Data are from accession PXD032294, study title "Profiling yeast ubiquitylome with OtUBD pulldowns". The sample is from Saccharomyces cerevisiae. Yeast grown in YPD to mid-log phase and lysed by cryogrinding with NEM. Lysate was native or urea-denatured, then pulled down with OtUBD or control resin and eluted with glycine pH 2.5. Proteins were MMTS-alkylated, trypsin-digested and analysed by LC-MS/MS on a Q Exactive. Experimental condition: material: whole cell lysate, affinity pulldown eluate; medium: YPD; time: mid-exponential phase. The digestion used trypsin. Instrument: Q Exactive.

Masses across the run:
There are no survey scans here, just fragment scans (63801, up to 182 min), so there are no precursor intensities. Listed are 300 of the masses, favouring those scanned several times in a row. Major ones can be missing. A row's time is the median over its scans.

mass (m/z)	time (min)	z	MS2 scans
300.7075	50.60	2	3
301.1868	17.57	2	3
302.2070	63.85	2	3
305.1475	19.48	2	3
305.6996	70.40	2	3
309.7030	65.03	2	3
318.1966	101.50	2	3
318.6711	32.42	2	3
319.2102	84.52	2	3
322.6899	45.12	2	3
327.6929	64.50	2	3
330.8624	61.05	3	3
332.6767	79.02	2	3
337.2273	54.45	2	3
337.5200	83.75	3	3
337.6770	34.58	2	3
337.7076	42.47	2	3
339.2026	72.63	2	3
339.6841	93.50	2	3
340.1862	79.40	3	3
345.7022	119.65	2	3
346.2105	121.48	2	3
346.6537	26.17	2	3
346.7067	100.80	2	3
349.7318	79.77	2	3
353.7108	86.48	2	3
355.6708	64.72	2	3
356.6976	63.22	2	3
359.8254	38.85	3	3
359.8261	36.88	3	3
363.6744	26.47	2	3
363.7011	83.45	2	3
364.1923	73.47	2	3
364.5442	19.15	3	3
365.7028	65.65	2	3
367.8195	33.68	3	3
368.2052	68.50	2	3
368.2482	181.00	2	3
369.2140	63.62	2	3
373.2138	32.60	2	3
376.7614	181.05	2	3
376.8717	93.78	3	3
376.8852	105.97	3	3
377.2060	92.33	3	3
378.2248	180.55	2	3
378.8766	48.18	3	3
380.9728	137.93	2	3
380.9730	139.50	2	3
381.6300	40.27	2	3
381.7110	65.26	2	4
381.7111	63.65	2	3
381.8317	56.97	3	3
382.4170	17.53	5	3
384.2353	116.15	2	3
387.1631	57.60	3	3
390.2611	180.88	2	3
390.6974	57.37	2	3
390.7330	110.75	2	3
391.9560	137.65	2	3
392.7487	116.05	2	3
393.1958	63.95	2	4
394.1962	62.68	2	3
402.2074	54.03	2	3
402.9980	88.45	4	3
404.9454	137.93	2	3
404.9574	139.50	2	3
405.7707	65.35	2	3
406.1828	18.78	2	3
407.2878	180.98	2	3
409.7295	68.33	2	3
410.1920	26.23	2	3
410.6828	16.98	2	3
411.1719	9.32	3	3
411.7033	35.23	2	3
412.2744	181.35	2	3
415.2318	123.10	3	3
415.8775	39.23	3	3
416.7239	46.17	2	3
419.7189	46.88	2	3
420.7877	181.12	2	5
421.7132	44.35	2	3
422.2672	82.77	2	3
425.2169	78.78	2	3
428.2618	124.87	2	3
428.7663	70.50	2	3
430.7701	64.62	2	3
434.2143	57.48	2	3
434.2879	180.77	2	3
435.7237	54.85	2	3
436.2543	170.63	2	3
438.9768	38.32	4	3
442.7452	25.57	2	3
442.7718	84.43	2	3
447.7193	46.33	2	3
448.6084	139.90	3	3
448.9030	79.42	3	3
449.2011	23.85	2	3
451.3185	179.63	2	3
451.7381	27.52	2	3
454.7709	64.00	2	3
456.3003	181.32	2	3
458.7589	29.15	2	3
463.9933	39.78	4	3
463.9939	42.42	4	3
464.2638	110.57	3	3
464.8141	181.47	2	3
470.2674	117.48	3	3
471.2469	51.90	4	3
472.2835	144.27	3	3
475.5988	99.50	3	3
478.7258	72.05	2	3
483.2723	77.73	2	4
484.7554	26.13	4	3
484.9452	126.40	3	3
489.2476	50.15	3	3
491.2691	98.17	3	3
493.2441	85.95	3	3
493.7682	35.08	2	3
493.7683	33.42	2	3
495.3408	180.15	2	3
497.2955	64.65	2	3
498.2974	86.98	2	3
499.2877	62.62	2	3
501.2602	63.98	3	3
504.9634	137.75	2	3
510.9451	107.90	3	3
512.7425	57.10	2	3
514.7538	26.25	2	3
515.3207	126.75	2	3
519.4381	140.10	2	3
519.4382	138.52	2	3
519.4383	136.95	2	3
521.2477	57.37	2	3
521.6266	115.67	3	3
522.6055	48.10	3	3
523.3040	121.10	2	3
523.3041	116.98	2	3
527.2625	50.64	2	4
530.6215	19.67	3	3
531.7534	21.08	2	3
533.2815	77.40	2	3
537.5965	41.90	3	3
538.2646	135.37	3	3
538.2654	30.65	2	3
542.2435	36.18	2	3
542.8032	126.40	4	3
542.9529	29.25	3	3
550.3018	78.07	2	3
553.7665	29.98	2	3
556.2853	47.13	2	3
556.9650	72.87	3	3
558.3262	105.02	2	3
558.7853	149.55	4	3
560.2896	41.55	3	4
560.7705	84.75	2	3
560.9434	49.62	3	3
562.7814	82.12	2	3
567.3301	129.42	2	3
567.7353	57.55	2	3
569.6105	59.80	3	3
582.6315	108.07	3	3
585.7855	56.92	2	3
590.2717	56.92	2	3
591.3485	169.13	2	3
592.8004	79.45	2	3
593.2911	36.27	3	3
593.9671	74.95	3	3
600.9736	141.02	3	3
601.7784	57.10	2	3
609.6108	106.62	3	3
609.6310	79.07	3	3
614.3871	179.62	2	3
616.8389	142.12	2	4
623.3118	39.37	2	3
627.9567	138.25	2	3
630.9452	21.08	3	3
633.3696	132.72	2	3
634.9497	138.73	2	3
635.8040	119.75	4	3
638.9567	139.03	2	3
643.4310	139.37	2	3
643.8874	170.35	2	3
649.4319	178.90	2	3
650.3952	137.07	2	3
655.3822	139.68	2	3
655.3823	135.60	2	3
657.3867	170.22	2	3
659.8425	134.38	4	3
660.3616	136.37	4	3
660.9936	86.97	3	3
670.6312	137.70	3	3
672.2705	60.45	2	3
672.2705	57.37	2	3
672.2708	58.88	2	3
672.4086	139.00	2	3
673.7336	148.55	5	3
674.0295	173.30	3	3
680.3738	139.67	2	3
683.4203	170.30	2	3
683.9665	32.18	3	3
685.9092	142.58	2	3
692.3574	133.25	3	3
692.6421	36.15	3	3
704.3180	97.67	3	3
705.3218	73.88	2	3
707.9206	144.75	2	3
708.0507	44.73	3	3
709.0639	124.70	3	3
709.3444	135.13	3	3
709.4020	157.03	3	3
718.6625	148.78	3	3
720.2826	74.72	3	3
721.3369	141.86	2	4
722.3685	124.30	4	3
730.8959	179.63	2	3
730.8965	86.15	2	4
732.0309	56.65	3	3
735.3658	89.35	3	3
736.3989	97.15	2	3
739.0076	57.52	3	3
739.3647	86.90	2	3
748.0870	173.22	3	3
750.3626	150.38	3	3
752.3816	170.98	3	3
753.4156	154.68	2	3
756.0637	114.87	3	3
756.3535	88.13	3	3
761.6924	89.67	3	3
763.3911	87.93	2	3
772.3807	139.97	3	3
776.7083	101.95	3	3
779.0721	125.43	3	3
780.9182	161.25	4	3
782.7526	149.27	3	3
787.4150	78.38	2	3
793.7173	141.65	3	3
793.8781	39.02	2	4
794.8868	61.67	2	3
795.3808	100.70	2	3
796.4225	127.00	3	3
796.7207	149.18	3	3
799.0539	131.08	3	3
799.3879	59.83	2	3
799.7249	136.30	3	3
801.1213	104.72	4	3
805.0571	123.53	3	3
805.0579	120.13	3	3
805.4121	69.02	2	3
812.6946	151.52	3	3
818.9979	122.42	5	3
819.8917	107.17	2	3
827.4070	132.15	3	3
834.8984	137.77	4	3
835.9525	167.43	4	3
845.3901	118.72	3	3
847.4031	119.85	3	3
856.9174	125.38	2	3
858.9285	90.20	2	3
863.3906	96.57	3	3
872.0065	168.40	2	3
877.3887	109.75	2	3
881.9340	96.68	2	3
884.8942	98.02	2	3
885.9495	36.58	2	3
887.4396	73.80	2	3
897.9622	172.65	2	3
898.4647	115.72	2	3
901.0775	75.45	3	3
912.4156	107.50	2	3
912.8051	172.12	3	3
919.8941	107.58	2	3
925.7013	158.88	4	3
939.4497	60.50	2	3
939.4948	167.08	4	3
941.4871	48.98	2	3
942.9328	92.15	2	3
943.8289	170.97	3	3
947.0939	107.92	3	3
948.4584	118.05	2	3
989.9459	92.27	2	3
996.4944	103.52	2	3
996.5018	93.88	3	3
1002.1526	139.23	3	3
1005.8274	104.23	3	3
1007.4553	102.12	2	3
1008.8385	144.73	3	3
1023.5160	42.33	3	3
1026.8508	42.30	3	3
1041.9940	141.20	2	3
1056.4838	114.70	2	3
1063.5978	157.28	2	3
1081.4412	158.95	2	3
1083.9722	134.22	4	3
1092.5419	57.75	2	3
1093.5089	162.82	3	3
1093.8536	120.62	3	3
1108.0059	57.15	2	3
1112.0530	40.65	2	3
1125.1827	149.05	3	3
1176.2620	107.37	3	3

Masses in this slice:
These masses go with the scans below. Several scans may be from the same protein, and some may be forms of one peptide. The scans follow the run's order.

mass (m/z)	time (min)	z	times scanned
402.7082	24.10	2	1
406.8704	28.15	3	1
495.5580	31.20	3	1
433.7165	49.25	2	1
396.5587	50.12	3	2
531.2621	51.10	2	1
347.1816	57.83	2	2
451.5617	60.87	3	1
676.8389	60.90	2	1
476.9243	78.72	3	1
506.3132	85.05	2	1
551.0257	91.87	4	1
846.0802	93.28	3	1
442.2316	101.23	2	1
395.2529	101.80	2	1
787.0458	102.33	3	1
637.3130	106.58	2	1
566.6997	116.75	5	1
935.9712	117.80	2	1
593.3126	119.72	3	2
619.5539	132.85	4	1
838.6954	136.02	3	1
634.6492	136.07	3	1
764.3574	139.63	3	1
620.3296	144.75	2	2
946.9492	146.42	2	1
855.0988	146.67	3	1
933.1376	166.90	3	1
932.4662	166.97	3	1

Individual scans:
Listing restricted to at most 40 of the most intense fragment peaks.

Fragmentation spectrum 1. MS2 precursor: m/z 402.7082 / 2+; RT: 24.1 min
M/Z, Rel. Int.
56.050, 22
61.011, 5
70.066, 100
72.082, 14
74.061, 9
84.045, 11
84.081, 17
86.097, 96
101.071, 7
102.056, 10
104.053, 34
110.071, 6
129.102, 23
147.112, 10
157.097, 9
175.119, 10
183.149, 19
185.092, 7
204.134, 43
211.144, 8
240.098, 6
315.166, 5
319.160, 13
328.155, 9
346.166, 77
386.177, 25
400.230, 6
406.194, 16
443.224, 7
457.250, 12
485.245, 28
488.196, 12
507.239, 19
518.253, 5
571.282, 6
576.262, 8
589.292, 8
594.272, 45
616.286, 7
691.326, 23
Explained peaks:
  147.112 y1 +K
  204.134 y2 +G
  319.160 y3 +N[+0.9840]
  406.194 y4 +S
  507.239 y5 +T
  594.272 y6 +S
  691.326 y7 +P
  346.166 y7++
  211.144 b2 +LP
  129.102 y1-H2O
  576.262 y6-H2O
  183.149 a2
  157.097 internal PS-CO
  185.092 internal PS
  488.196 internal PSTSN[+0.9840]
  70.066 P immonium
  74.061 T immonium
  84.081 K-NH3 immonium
  86.097 L/I immonium
Proposed peptide: LPSTSN[+0.9840]GK (0.99)

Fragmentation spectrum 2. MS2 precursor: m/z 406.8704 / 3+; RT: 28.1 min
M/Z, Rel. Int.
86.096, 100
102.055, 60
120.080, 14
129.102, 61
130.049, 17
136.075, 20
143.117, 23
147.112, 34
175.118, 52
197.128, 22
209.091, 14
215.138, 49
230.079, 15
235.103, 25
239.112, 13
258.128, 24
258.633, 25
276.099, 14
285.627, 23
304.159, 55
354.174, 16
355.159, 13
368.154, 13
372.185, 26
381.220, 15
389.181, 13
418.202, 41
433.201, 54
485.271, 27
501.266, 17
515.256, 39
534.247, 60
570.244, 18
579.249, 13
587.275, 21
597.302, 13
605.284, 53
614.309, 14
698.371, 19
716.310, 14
Explained peaks:
  175.118 y1 +R
  304.159 y2 +E
  433.201 y3 +E
  534.247 y4 +T
  605.284 y5 +A
  372.185 b3 +NKE
  485.271 b4 +I
  614.309 b5 +E
  587.275 y5-H2O
  716.310 y6-H2O
  354.174 b3-H2O
  355.159 b3-NH3
  86.096 L/I immonium
  102.055 E immonium
Proposed peptide: NKEIEATEER (0.99)

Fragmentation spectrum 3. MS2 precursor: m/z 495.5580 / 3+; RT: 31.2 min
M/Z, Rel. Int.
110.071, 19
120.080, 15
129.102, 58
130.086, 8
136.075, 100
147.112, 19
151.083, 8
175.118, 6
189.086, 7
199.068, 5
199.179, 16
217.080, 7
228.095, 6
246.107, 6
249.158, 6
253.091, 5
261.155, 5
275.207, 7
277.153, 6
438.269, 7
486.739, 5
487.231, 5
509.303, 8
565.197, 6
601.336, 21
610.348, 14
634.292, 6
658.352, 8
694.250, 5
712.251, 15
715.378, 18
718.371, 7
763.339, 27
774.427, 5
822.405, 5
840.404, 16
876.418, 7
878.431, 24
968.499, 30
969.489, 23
Explained peaks:
  147.112 y1 +K
  275.207 y2 +K
  438.269 y3 +Y
  509.303 y4 +A
  610.348 y5 +T
  253.091 b2 +HD
  712.251 b6
  129.102 y1-H2O
  130.086 y1-NH3
  486.739 y8-NH3++
  565.197 b5-H2O
  694.250 b6-H2O
  110.071 H immonium
  136.075 Y immonium
Proposed peptide: HDNESEYTAYKK (0.99)

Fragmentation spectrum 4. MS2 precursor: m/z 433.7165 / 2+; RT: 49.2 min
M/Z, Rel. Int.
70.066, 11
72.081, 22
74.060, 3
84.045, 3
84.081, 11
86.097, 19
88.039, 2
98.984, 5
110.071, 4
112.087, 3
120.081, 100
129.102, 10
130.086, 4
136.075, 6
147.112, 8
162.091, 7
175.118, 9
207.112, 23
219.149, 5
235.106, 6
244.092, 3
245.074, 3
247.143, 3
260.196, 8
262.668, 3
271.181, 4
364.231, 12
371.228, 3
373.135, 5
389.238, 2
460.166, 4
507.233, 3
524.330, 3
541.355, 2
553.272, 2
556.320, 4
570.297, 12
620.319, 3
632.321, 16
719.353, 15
Explained peaks:
  147.112 y1 +K
  260.196 y2 +I
  389.238 y3 +E
  632.321 y6 +GAD
  719.353 y7 +S
  235.106 b2 +FS
  129.102 y1-H2O
  130.086 y1-NH3
  371.228 y3-H2O
  207.112 a2
  244.092 internal GAD
  245.074 internal DE
  373.135 internal GADE
  84.045 E-H2O immonium
  84.081 K-NH3 immonium
  86.097 L/I immonium
  88.039 D immonium
  120.081 F immonium
Proposed peptide: FSGADEIK (0.99)

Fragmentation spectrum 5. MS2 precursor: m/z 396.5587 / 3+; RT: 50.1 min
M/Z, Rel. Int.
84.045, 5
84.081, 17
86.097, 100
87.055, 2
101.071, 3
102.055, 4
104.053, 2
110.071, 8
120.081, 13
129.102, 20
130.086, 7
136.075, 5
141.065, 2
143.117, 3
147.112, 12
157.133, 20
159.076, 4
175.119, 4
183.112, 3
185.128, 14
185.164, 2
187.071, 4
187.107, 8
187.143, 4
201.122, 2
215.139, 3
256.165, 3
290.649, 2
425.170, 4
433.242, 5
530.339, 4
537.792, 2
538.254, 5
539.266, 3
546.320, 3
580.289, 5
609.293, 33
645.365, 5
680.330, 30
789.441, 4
Explained peaks:
  147.112 y1 +K
  433.242 y4 +GTQ
  546.320 y5 +I
  789.441 y7 +DK
  537.792 y10++ +ADV
  185.128 b2 +LA
  129.102 y1-H2O
  130.086 y1-NH3
  157.133 a2
  141.065 internal GT-H2O
  159.076 internal GT
  187.071 internal AD
  84.045 Q-NH3 immonium
  84.081 K-NH3 immonium
  86.097 L/I immonium
  101.071 Q immonium
Proposed peptide: LADVDKIGTQK (0.99)

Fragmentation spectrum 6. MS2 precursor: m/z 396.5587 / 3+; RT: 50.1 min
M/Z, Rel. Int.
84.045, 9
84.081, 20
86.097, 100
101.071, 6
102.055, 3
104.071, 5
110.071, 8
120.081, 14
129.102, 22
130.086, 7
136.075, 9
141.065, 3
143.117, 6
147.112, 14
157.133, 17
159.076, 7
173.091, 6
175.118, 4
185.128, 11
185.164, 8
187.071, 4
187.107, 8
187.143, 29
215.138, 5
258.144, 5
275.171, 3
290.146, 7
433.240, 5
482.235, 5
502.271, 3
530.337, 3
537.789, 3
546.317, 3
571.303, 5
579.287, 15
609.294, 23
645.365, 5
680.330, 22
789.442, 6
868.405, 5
The same precursor as scan 5 and at about the same time. Recurring here: that scan's b2, y1, y4, y5, y7 and y10++.
Explained peaks:
  147.112 y1 +K
  275.171 y2 +Q
  433.240 y4 +GT
  546.317 y5 +I
  789.442 y7 +DK
  502.271 y9++ +DV
  537.789 y10++ +A
  185.128 b2 +LA
  129.102 y1-H2O
  130.086 y1-NH3
  258.144 y2-NH3
  157.133 a2
  141.065 internal GT-H2O
  159.076 internal GT
  187.071 internal AD
  84.045 Q-NH3 immonium
  84.081 K-NH3 immonium
  86.097 L/I immonium
  101.071 Q immonium
Proposed peptide: LADVDKIGTQK (0.99)

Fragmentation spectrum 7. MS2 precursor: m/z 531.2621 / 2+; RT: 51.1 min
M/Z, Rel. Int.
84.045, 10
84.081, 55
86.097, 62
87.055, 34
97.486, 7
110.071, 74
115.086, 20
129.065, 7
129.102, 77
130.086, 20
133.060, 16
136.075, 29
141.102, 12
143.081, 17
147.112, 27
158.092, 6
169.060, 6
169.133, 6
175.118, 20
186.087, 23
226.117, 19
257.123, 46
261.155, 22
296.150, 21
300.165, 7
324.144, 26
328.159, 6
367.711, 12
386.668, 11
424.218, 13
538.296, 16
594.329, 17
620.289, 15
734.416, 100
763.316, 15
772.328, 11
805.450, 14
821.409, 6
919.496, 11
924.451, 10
Explained peaks:
  147.112 y1 +K
  261.155 y2 +N
  424.218 y3 +Y
  924.451 y7
  324.144 b2 +HW
  129.102 y1-H2O
  130.086 y1-NH3
  620.289 b5-H2O
  296.150 a2
  84.081 K-NH3 immonium
  86.097 L/I immonium
  87.055 N immonium
  110.071 H immonium
  136.075 Y immonium
Proposed peptide: HWNSIYNK (0.99)
Further peaks fit a co-eluting peptide: AANAPVYVTR (2+), giving b2 143.081, y1 175.118, b3 257.123, b4 328.159, y4 538.296, y6 734.416, y7 805.450, y8 919.496

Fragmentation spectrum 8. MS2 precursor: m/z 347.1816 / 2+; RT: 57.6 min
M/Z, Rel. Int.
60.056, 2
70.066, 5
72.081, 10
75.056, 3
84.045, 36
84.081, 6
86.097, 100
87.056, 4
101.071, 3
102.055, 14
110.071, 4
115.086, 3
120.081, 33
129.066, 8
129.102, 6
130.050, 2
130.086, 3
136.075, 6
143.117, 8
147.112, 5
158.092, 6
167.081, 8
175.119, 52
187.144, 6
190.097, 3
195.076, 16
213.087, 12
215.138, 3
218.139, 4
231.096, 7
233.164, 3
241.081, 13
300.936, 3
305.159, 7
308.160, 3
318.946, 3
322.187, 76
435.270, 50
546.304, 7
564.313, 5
Explained peaks: no ion series assigned
Proposed peptide: no peptide assigned

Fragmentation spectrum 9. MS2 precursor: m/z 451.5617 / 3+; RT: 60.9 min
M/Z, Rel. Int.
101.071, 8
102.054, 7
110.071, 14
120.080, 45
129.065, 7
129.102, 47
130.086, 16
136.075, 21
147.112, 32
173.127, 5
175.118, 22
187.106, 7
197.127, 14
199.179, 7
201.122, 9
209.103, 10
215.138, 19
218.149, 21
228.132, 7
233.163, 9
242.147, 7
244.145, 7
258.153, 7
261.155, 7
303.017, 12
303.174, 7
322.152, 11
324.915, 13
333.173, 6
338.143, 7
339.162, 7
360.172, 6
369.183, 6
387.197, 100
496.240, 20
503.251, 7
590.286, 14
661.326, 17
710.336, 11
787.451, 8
Explained peaks:
  147.112 y1 +K
  218.149 y2 +A
  333.173 y3 +D
  496.240 y4 +Y
  710.336 y6 +DV
  129.102 y1-H2O
  130.086 y1-NH3
  201.122 y2-NH3
  101.071 Q immonium
  102.054 E immonium
  136.075 Y immonium
Proposed peptide: GKESLQDVYDAK (0.90)

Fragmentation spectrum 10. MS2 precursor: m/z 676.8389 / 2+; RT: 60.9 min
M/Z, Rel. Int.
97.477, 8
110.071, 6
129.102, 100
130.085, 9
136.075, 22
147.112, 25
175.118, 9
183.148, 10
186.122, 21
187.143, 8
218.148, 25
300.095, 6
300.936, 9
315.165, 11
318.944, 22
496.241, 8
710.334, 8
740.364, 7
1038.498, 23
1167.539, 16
Same neutral mass as scan 9, at another charge and at about the same time. Recurring here: scan 9's y1, y2, y4 and y6.
Explained peaks:
  147.112 y1 +K
  218.148 y2 +A
  496.241 y4 +YD
  710.334 y6 +DV
  1038.498 y9 +SLQ
  1167.539 y10 +E
  186.122 b2 +GK
  315.165 b3 +E
  129.102 y1-H2O
  130.085 y1-NH3
  740.364 b7-H2O
  136.075 Y immonium
Proposed peptide: GKESLQDVYDAK (0.99)

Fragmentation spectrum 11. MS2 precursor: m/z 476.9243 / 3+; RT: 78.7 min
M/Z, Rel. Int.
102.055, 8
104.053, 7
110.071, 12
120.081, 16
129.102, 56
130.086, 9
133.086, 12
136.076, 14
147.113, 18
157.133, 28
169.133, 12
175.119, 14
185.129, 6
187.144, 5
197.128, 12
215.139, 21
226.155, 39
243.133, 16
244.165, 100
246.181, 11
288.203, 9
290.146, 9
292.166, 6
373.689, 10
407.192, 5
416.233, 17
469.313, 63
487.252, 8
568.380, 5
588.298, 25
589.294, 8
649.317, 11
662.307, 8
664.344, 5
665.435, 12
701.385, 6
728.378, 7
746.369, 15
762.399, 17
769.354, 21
Explained peaks:
  147.113 y1 +K
  244.165 y2 +P
  487.252 y4 +NE
  588.298 y5 +T
  701.385 y6 +L
  728.378 b6
  129.102 y1-H2O
  130.086 y1-NH3
  226.155 y2-H2O
  102.055 E immonium
Proposed peptide: LKELDELTNEPK (0.90)

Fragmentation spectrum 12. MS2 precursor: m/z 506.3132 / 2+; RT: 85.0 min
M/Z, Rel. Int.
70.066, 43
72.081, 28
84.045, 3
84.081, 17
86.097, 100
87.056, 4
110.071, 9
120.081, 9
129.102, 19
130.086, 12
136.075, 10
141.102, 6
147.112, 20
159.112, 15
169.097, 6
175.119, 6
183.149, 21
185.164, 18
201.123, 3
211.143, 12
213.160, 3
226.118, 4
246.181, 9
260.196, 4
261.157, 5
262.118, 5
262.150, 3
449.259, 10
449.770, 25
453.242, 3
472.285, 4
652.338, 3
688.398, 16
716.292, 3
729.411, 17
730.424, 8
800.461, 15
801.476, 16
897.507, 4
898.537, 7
Explained peaks:
  147.112 y1 +K
  260.196 y2 +L
  688.398 y6
  801.476 y7 +I
  898.537 y8 +P
  449.770 y8++
  211.143 b2 +LP
  129.102 y1-H2O
  130.086 y1-NH3
  183.149 a2
  185.164 internal VL-CO
  213.160 internal VL
  453.242 internal PINQ
  70.066 P immonium
  72.081 V immonium
  84.045 Q-NH3 immonium
  84.081 K-NH3 immonium
  86.097 L/I immonium
  87.056 N immonium
Proposed peptide: LPINQSVLK (0.99)

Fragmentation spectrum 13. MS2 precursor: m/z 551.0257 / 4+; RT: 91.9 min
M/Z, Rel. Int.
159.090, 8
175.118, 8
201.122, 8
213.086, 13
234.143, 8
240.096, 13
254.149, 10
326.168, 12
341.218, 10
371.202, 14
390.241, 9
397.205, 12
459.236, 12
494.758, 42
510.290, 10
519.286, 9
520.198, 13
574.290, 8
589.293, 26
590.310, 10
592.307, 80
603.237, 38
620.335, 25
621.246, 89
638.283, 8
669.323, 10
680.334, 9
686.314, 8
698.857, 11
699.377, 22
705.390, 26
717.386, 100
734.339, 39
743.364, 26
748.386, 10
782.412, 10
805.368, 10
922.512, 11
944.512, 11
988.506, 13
Explained peaks:
  390.241 y3 +SRK
  519.286 y4 +E
  620.335 y5 +T
  717.386 y6 +P
  944.512 y8 +NI
  698.857 y12++
  371.202 b3 +RVD
  520.198 b4 +C[+45.9877]
  621.246 b5 +T
  734.339 b6 +L
  805.368 b7 +A
  686.314 b12++
  699.377 y6-H2O
  782.412 y14-NH3++
  603.237 b5-H2O
  201.122 internal TV
Proposed peptide: RVDC[+45.9877]TLATVDHNIPTESRK (0.99)

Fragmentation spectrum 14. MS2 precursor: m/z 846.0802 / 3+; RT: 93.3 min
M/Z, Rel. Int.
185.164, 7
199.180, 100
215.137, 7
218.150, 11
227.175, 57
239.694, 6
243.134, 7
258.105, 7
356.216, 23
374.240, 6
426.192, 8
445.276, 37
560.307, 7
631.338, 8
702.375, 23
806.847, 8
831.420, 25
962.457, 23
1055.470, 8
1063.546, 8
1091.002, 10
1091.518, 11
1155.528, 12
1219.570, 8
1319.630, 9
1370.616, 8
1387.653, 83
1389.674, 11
Explained peaks:
  218.150 y2 +AK
  374.240 y4 +GV
  445.276 y5 +A
  560.307 y6 +D
  631.338 y7 +A
  702.375 y8 +A
  831.420 y9 +E
  962.457 y10 +M
  1219.570 y12 +EQ
  1387.653 y14 +PA
  1091.002 y21++
  1155.528 y22++ +E
  227.175 b2 +IL
  356.216 b3 +E
  1370.616 y14-NH3
  199.180 a2
  215.137 internal LE-CO
  243.134 internal LE
  258.105 internal EQ
Proposed peptide: ILEANTTDYKPAEQMEAADAGVAK (0.99)

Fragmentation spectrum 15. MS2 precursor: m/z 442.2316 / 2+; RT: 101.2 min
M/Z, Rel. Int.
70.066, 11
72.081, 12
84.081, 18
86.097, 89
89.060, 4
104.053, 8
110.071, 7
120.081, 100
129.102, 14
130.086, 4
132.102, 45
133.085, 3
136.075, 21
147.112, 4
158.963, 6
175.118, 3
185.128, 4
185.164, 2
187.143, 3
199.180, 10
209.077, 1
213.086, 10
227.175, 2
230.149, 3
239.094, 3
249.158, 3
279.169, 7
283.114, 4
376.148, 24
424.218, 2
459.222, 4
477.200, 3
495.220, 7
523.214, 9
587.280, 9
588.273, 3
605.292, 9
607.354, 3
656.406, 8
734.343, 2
Explained peaks:
  132.102 y1 +L
  279.169 y2 +F
  230.149 b2 +KT
  605.292 b5 +PDY
  424.218 b4-H2O
  587.280 b5-H2O
  588.273 b5-NH3
  734.343 b6-H2O
  213.086 internal PD
  376.148 internal PDY
  477.200 internal TPDY
  70.066 P immonium
  84.081 K-NH3 immonium
  86.097 L/I immonium
  120.081 F immonium
  136.075 Y immonium
Proposed peptide: KTPDYFL (0.85)

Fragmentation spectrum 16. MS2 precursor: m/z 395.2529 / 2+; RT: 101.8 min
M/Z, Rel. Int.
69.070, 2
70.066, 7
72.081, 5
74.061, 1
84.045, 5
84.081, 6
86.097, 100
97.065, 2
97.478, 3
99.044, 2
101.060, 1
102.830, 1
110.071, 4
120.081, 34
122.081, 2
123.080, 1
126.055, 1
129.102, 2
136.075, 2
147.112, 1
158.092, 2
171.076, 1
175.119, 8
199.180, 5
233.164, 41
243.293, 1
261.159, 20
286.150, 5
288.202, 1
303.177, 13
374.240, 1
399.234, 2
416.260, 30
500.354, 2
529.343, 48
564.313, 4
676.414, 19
Explained peaks:
  175.119 y1 +R
  303.177 y3 +GA
  416.260 y4 +L
  529.343 y5 +I
  676.414 y6 +F
  261.159 b2 +IF
  374.240 b3 +I
  158.092 y1-NH3
  286.150 y3-NH3
  399.234 y4-NH3
  233.164 a2
  86.097 L/I immonium
  120.081 F immonium
Proposed peptide: IFILGAR (0.99)

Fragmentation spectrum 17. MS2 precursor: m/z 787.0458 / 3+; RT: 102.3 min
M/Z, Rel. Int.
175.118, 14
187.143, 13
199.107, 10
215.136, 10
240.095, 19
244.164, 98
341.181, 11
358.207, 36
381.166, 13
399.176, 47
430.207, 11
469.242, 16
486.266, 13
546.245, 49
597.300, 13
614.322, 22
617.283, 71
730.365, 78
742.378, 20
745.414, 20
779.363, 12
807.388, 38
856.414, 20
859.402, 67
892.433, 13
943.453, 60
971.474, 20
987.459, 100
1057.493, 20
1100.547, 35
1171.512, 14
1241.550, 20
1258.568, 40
Explained peaks: no ion series assigned
Proposed peptide: unidentified

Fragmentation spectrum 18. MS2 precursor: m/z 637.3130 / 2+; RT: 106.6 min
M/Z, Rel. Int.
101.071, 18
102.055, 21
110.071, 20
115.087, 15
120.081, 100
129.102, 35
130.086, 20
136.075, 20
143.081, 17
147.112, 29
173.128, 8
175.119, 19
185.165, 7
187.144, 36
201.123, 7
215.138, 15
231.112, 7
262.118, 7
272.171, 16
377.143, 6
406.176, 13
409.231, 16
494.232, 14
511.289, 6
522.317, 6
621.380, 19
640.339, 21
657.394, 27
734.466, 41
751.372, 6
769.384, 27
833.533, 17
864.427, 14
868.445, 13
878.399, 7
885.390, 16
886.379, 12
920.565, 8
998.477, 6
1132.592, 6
Explained peaks:
  147.112 y1 +K
  640.339 y5
  769.384 y6 +E
  868.445 y7 +V
  406.176 b3 +[-17.0265]-QFF
  885.390 b7
  998.477 b8 +I
  129.102 y1-H2O
  130.086 y1-NH3
  751.372 y6-H2O
  231.112 a2
  494.232 internal EHNI
  101.071 Q immonium
  102.055 E immonium
  110.071 H immonium
  120.081 F immonium
Proposed peptide: [-17.0265]-QFFVEHNIEK (0.99)

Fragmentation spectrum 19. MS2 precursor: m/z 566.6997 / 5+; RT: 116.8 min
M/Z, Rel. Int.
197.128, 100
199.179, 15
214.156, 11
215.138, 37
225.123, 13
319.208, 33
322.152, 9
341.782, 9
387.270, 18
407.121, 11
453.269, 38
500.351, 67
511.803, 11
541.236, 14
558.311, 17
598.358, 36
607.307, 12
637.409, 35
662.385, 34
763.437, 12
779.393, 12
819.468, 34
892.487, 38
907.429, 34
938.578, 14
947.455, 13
Explained peaks: no ion series assigned
Proposed peptide: not identified

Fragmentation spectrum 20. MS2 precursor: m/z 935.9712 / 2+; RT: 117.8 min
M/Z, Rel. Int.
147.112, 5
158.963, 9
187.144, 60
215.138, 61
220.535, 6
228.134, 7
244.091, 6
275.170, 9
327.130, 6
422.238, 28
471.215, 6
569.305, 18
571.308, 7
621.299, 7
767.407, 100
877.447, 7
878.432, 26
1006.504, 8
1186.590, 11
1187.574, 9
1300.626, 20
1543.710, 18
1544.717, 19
Explained peaks:
  147.112 y1 +K
  275.170 y2 +Q
  422.238 y3 +F
  569.305 y4 +F
  767.407 y6 +PT
  1186.590 y9 +YQQ
  1300.626 y10 +N
  1543.710 y12 +NE
  215.138 b2 +TL
  571.308 b5 +INE
  877.447 y7-H2O
  878.432 y7-NH3
  1006.504 y8-NH3
  187.144 a2
  228.134 internal IN
  244.091 internal NE
  471.215 internal INEN
  621.299 internal PTFFQ
  1544.717 y12 13C
Proposed peptide: TLINENYQQPTFFQK (0.99)

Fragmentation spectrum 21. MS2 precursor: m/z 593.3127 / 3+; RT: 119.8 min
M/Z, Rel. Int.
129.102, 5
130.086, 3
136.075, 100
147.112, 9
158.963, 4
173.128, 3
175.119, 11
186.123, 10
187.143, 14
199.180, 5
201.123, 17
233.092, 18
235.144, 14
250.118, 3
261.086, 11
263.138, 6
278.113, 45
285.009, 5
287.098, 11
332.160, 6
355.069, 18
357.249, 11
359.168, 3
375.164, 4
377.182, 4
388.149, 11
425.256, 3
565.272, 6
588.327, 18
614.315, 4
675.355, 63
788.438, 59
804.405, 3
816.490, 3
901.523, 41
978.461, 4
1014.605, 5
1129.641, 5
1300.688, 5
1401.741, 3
Explained peaks:
  175.119 y1 +R
  425.256 y3 +HI
  588.327 y4 +Y
  675.355 y5 +S
  788.438 y6 +I
  901.523 y7 +L
  1014.605 y8 +L
  1129.641 y9 +D
  1300.688 y11 +GN
  1401.741 y12 +T
  278.113 b2 +YN
  377.182 b3 +V
  261.086 b2-NH3
  359.168 b3-H2O
  250.118 a2
  173.128 internal VT-CO
  201.123 internal VT
  287.098 internal GND
  136.075 Y immonium
Proposed peptide: YNVTGNDLLISYHIR (0.99)

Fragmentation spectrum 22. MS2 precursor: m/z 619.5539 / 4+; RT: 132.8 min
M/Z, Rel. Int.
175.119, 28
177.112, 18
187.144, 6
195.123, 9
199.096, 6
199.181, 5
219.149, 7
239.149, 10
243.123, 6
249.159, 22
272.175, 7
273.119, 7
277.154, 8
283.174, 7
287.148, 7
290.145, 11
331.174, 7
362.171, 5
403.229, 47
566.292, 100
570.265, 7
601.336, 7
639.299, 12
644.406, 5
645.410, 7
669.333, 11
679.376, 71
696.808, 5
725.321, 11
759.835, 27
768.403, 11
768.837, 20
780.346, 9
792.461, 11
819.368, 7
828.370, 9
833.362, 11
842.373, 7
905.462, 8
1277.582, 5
Explained peaks:
  175.119 y1 +R
  290.145 y2 +D
  403.229 y3 +I
  566.292 y4 +Y
  679.376 y5 +L
  792.461 y6 +L
  362.171 b3 +VFD
  570.265 b5 +AH
  669.333 b6 +V
  768.403 b7 +V
  905.462 b8 +H
  1277.582 b11 +QDE
  639.299 b11++
  696.808 b12++ +N[+0.9840]
  725.321 b13++ +G
  768.837 b14++ +S
  842.373 b15++ +F
  273.119 y2-NH3
  759.835 b14-H2O++
  833.362 b15-H2O++
  219.149 a2
  249.159 internal LY-CO
  277.154 internal LY
Proposed peptide: VFDAHVVHQDEN[+0.9840]GSFLLYIDR (0.98)

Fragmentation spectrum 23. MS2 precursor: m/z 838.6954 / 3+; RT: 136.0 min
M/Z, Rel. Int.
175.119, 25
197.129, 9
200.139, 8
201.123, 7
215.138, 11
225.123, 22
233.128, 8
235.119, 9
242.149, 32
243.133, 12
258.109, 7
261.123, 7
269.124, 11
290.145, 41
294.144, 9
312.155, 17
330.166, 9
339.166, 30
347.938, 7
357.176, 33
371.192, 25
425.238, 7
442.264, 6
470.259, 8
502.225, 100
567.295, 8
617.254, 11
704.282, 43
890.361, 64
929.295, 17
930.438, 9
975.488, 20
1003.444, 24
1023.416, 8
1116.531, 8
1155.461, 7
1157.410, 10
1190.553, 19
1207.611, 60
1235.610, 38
Explained peaks:
  175.119 y1 +R
  290.145 y2 +D
  502.225 y4 +PD
  617.254 y5 +D
  704.282 y6 +S
  890.361 y7 +W
  1003.444 y8 +L
  1116.531 y9 +L
  242.149 b2 +IQ
  371.192 b3 +E
  470.259 b4 +V
  225.123 b2-NH3
  442.264 a4
  197.129 internal VP
  235.119 internal PH
  258.109 internal QE
  339.166 internal QEV-H2O
  357.176 internal QEV
Proposed peptide: IQEVPHEGPM[+15.9949]C[+45.9877]DLLWSDPDDR (0.99)

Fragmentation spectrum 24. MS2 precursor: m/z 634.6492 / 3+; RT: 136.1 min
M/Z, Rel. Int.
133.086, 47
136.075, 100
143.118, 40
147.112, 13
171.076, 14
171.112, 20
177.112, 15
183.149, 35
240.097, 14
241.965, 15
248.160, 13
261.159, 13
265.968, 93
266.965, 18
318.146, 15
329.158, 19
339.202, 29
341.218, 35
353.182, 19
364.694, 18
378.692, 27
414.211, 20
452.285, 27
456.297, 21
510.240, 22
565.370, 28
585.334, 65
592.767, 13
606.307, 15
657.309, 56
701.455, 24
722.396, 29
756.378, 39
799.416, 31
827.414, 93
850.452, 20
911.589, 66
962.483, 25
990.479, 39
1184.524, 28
Explained peaks:
  585.334 y5
  722.396 y6 +H
  850.452 y7 +Q
  1184.524 y10 +C[+45.9877]NA
  592.767 y10++
  171.112 b2 +GI
  353.182 y6-NH3++
  143.118 a2
Proposed peptide: GITSFLVC[+45.9877]NAQHPEALR (0.90)

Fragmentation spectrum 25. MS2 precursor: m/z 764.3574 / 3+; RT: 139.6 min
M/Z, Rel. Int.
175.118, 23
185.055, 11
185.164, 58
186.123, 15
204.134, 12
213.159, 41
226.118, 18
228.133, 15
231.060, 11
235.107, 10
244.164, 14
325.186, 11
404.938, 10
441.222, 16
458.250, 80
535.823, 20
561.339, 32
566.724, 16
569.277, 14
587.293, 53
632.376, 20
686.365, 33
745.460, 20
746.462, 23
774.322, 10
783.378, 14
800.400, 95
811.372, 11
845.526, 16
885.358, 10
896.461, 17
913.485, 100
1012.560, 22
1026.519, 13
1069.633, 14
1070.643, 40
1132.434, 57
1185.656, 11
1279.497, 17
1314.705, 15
Explained peaks:
  175.118 y1 +R
  458.250 y3 +PW
  587.293 y4 +E
  686.365 y5 +V
  800.400 y6 +N
  913.485 y7 +L
  1012.560 y8 +V
  231.060 b2 +DD
  1132.434 b10
  566.724 b10++
  1279.497 b11 +F
  441.222 y3-NH3
  569.277 y4-H2O
  783.378 y6-NH3
  896.461 y7-NH3
  185.164 internal VL-CO
  186.123 internal GK
  213.159 internal VL
  228.133 internal LN
Proposed peptide: DDQGKDQETDFVLNVEPWR (0.99)

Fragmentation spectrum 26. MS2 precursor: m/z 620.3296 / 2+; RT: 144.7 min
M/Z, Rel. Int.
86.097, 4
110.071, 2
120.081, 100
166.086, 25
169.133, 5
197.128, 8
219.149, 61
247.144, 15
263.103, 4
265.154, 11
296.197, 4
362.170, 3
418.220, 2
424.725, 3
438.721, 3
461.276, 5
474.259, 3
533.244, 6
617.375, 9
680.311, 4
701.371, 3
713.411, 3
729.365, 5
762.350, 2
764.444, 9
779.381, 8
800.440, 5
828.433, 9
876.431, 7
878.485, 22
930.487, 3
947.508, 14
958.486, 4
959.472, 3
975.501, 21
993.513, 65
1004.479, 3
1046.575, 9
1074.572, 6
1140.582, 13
Explained peaks:
  461.276 y4
  533.244 b4
  680.311 b5 +F
  779.381 b6 +V
  762.350 b6-NH3
  1004.479 b8-H2O
  120.081 F immonium
Proposed peptide: [+42.0106]-M[+15.9949]SKQFVRSAK (0.90)

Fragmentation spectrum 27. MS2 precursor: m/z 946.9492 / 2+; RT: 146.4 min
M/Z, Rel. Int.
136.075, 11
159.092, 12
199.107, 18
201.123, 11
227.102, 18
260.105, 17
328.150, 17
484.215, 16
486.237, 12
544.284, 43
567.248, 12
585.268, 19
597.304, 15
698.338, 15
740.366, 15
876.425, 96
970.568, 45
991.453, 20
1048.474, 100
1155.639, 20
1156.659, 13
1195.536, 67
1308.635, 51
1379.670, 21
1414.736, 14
Explained peaks:
  544.284 y5
  876.425 y9
  991.453 y10 +N[+0.9840]
  1048.474 y11 +G
  1195.536 y12 +F
  1308.635 y13 +L
  1379.670 y14 +A
  199.107 b2 +TP
  328.150 b3 +E
  585.268 b5 +WA
  698.338 b6 +L
  597.304 y6-H2O
  567.248 b5-H2O
  227.102 internal PE
  484.215 internal PEWA
  159.092 W immonium
Proposed peptide: TPEWALFGN[+0.9840]GGFAPGNTR (0.99)

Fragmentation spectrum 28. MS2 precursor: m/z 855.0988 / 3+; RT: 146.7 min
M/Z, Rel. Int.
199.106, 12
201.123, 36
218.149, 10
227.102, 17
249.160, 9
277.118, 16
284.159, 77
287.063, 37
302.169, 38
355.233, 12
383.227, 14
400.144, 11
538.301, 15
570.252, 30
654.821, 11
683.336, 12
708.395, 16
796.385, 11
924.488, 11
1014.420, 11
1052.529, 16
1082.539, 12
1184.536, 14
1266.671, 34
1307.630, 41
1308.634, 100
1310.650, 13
Explained peaks:
  538.301 y4
  796.385 y6 +EE
  924.488 y7 +K
  1052.529 y8 +Q
  1266.671 y10 +TL
  287.063 b2 +HC[+45.9877]
  400.144 b3 +L
Proposed peptide: HC[+45.9877]LVNGLDDIGITLQKEEYISR at M+1 (0.75); or HC[+45.9877]LVN[+0.9840]GLDDIGITLQKEEYISR (0.15)
Either deamidation, or the instrument picked a heavier isotope.

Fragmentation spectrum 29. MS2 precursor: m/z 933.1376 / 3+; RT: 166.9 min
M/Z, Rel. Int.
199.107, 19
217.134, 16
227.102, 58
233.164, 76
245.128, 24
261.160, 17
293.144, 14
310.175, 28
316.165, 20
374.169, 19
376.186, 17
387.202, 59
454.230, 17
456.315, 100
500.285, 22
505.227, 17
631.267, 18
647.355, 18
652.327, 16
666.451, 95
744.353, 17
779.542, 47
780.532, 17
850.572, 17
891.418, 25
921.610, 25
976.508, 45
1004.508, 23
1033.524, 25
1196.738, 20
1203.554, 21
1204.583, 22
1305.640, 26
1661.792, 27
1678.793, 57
Explained peaks:
  310.175 y2 +KY
  652.327 y5 +DNL
  976.508 y8 +PNL
  1033.524 y9 +G
  1204.583 y11 +GN
  1305.640 y12 +T
  1678.793 y15 +PEF
  261.160 b2 +FI
  376.186 b3 +D
  505.227 b4 +E
  891.418 b8
  1004.508 b9 +I
  293.144 y2-NH3
  1661.792 y15-NH3
  233.164 a2
  199.107 internal EP-CO
  217.134 internal PF-CO
  227.102 internal EP
  245.128 internal PF
  316.165 internal PFA
  374.169 internal EPF
  387.202 internal PFAA
  500.285 internal PFAAI
Proposed peptide: FIDEPFAAILPEFTGNGPNLDNLKY at M+2 (0.99)

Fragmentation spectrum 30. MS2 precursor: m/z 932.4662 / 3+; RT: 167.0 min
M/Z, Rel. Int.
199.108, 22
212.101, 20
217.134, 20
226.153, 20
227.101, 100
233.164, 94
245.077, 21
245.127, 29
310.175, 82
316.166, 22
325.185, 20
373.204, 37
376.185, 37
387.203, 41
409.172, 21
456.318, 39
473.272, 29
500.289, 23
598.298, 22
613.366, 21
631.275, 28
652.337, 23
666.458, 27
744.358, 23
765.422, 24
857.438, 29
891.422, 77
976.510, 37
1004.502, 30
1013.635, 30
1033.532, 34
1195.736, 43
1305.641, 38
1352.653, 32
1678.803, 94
Explained peaks:
  310.175 y2 +KY
  652.337 y5 +DNL
  765.422 y6 +L
  976.510 y8 +PN
  1033.532 y9 +G
  1305.641 y12 +TGN
  1678.803 y15 +PEF
  376.185 b3 +FID
  891.422 b8
  1004.502 b9 +I
  233.164 a2
  199.108 internal EP-CO
  212.101 internal PN
  217.134 internal PF-CO
  227.101 internal EP
  245.077 internal DE
  245.127 internal PF
  316.166 internal PFA
  325.185 internal PNL
  387.203 internal PFAA
  500.289 internal PFAAI
  613.366 internal PFAAIL
Proposed peptide: FIDEPFAAILPEFTGNGPNLDNLKY (0.90)

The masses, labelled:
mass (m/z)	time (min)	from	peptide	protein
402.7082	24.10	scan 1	LPSTSN[+0.9840]GK	ARP2
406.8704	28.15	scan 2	NKEIEATEER	RET2
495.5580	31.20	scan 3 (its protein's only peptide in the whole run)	HDNESEYTAYKK	ZRG8 (rests on one peptide)
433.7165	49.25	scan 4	FSGADEIK	TYW1
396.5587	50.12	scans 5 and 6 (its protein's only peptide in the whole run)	LADVDKIGTQK	PHO5 (rests on one peptide)
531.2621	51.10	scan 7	HWNSIYNK	PXP2
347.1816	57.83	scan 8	unknown	-
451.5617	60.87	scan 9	GKESLQDVYDAK	TCD2
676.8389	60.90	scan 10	GKESLQDVYDAK	TCD2
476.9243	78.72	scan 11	LKELDELTNEPK	TYW1
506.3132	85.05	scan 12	LPINQSVLK	TOR1
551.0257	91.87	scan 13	RVDC[+45.9877]TLATVDHNIPTESRK	LEU1
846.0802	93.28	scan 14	ILEANTTDYKPAEQMEAADAGVAK	TOR1
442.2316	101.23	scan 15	KTPDYFL	PPH21 (or a close relative)
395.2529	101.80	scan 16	IFILGAR	MSS51
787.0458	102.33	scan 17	unknown	-
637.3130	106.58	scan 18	[-17.0265]-QFFVEHNIEK	TOR1
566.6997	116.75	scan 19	unknown	-
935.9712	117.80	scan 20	TLINENYQQPTFFQK	PXP2
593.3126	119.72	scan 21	YNVTGNDLLISYHIR	ARA1
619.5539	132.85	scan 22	VFDAHVVHQDEN[+0.9840]GSFLLYIDR	LEU1
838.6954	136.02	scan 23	IQEVPHEGPM[+15.9949]C[+45.9877]DLLWSDPDDR	PPH21 (or a close relative)
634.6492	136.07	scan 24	GITSFLVC[+45.9877]NAQHPEALR	TYW1
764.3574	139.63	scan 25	DDQGKDQETDFVLNVEPWR	LEU1
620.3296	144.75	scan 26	[+42.0106]-M[+15.9949]SKQFVRSAK	ENT2 (or a close relative)
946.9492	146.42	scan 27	TPEWALFGN[+0.9840]GGFAPGNTR	TYW1
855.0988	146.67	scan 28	HC[+45.9877]LVNGLDDIGITLQKEEYISR at M+1 (uncertain)	LEU1
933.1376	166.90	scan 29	FIDEPFAAILPEFTGNGPNLDNLKY at M+2	ARA1
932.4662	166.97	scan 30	FIDEPFAAILPEFTGNGPNLDNLKY	ARA1

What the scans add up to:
- Scans 4, 11, 24 and 27: 4 peptides of S-adenosyl-L-methionine-dependent tRNA 4-demethylwyosine synthase (TYW1, Q08960). These scans cover residues 227-238, 407-414, 568-584 and 765-782 of its 810 residues.
- Scans 7 and 20: 2 peptides of Peroxisomal protein 2 (PXP2, P47148). These scans cover residues 80-94 and 177-184 of its 283 residues.
- Scans 12, 14 and 18: 3 peptides of Serine/threonine-protein kinase TOR1 (TOR1, P35169). These scans cover residues 1187-1219 and 1974-1983 of its 2470 residues.
- Scans 13, 22, 25 and 28: 4 peptides of 3-isopropylmalate dehydratase (LEU1, P07264). These scans cover residues 16-36, 60-78, 595-613 and 717-738 of its 779 residues.
- Scans 15 and 23: 2 peptides of Serine/threonine-protein phosphatase PP2A-1 catalytic subunit (PPH21, P23594). These scans cover residues 246-266 and 363-369 of its 369 residues. Each could also come from a close relative.
- Scans 21, 29 and 30: 2 peptides of D-arabinose dehydrogenase [NAD(P)+] heavy chain (ARA1, P38115). These scans cover residues 263-277 and 320-344 of its 344 residues.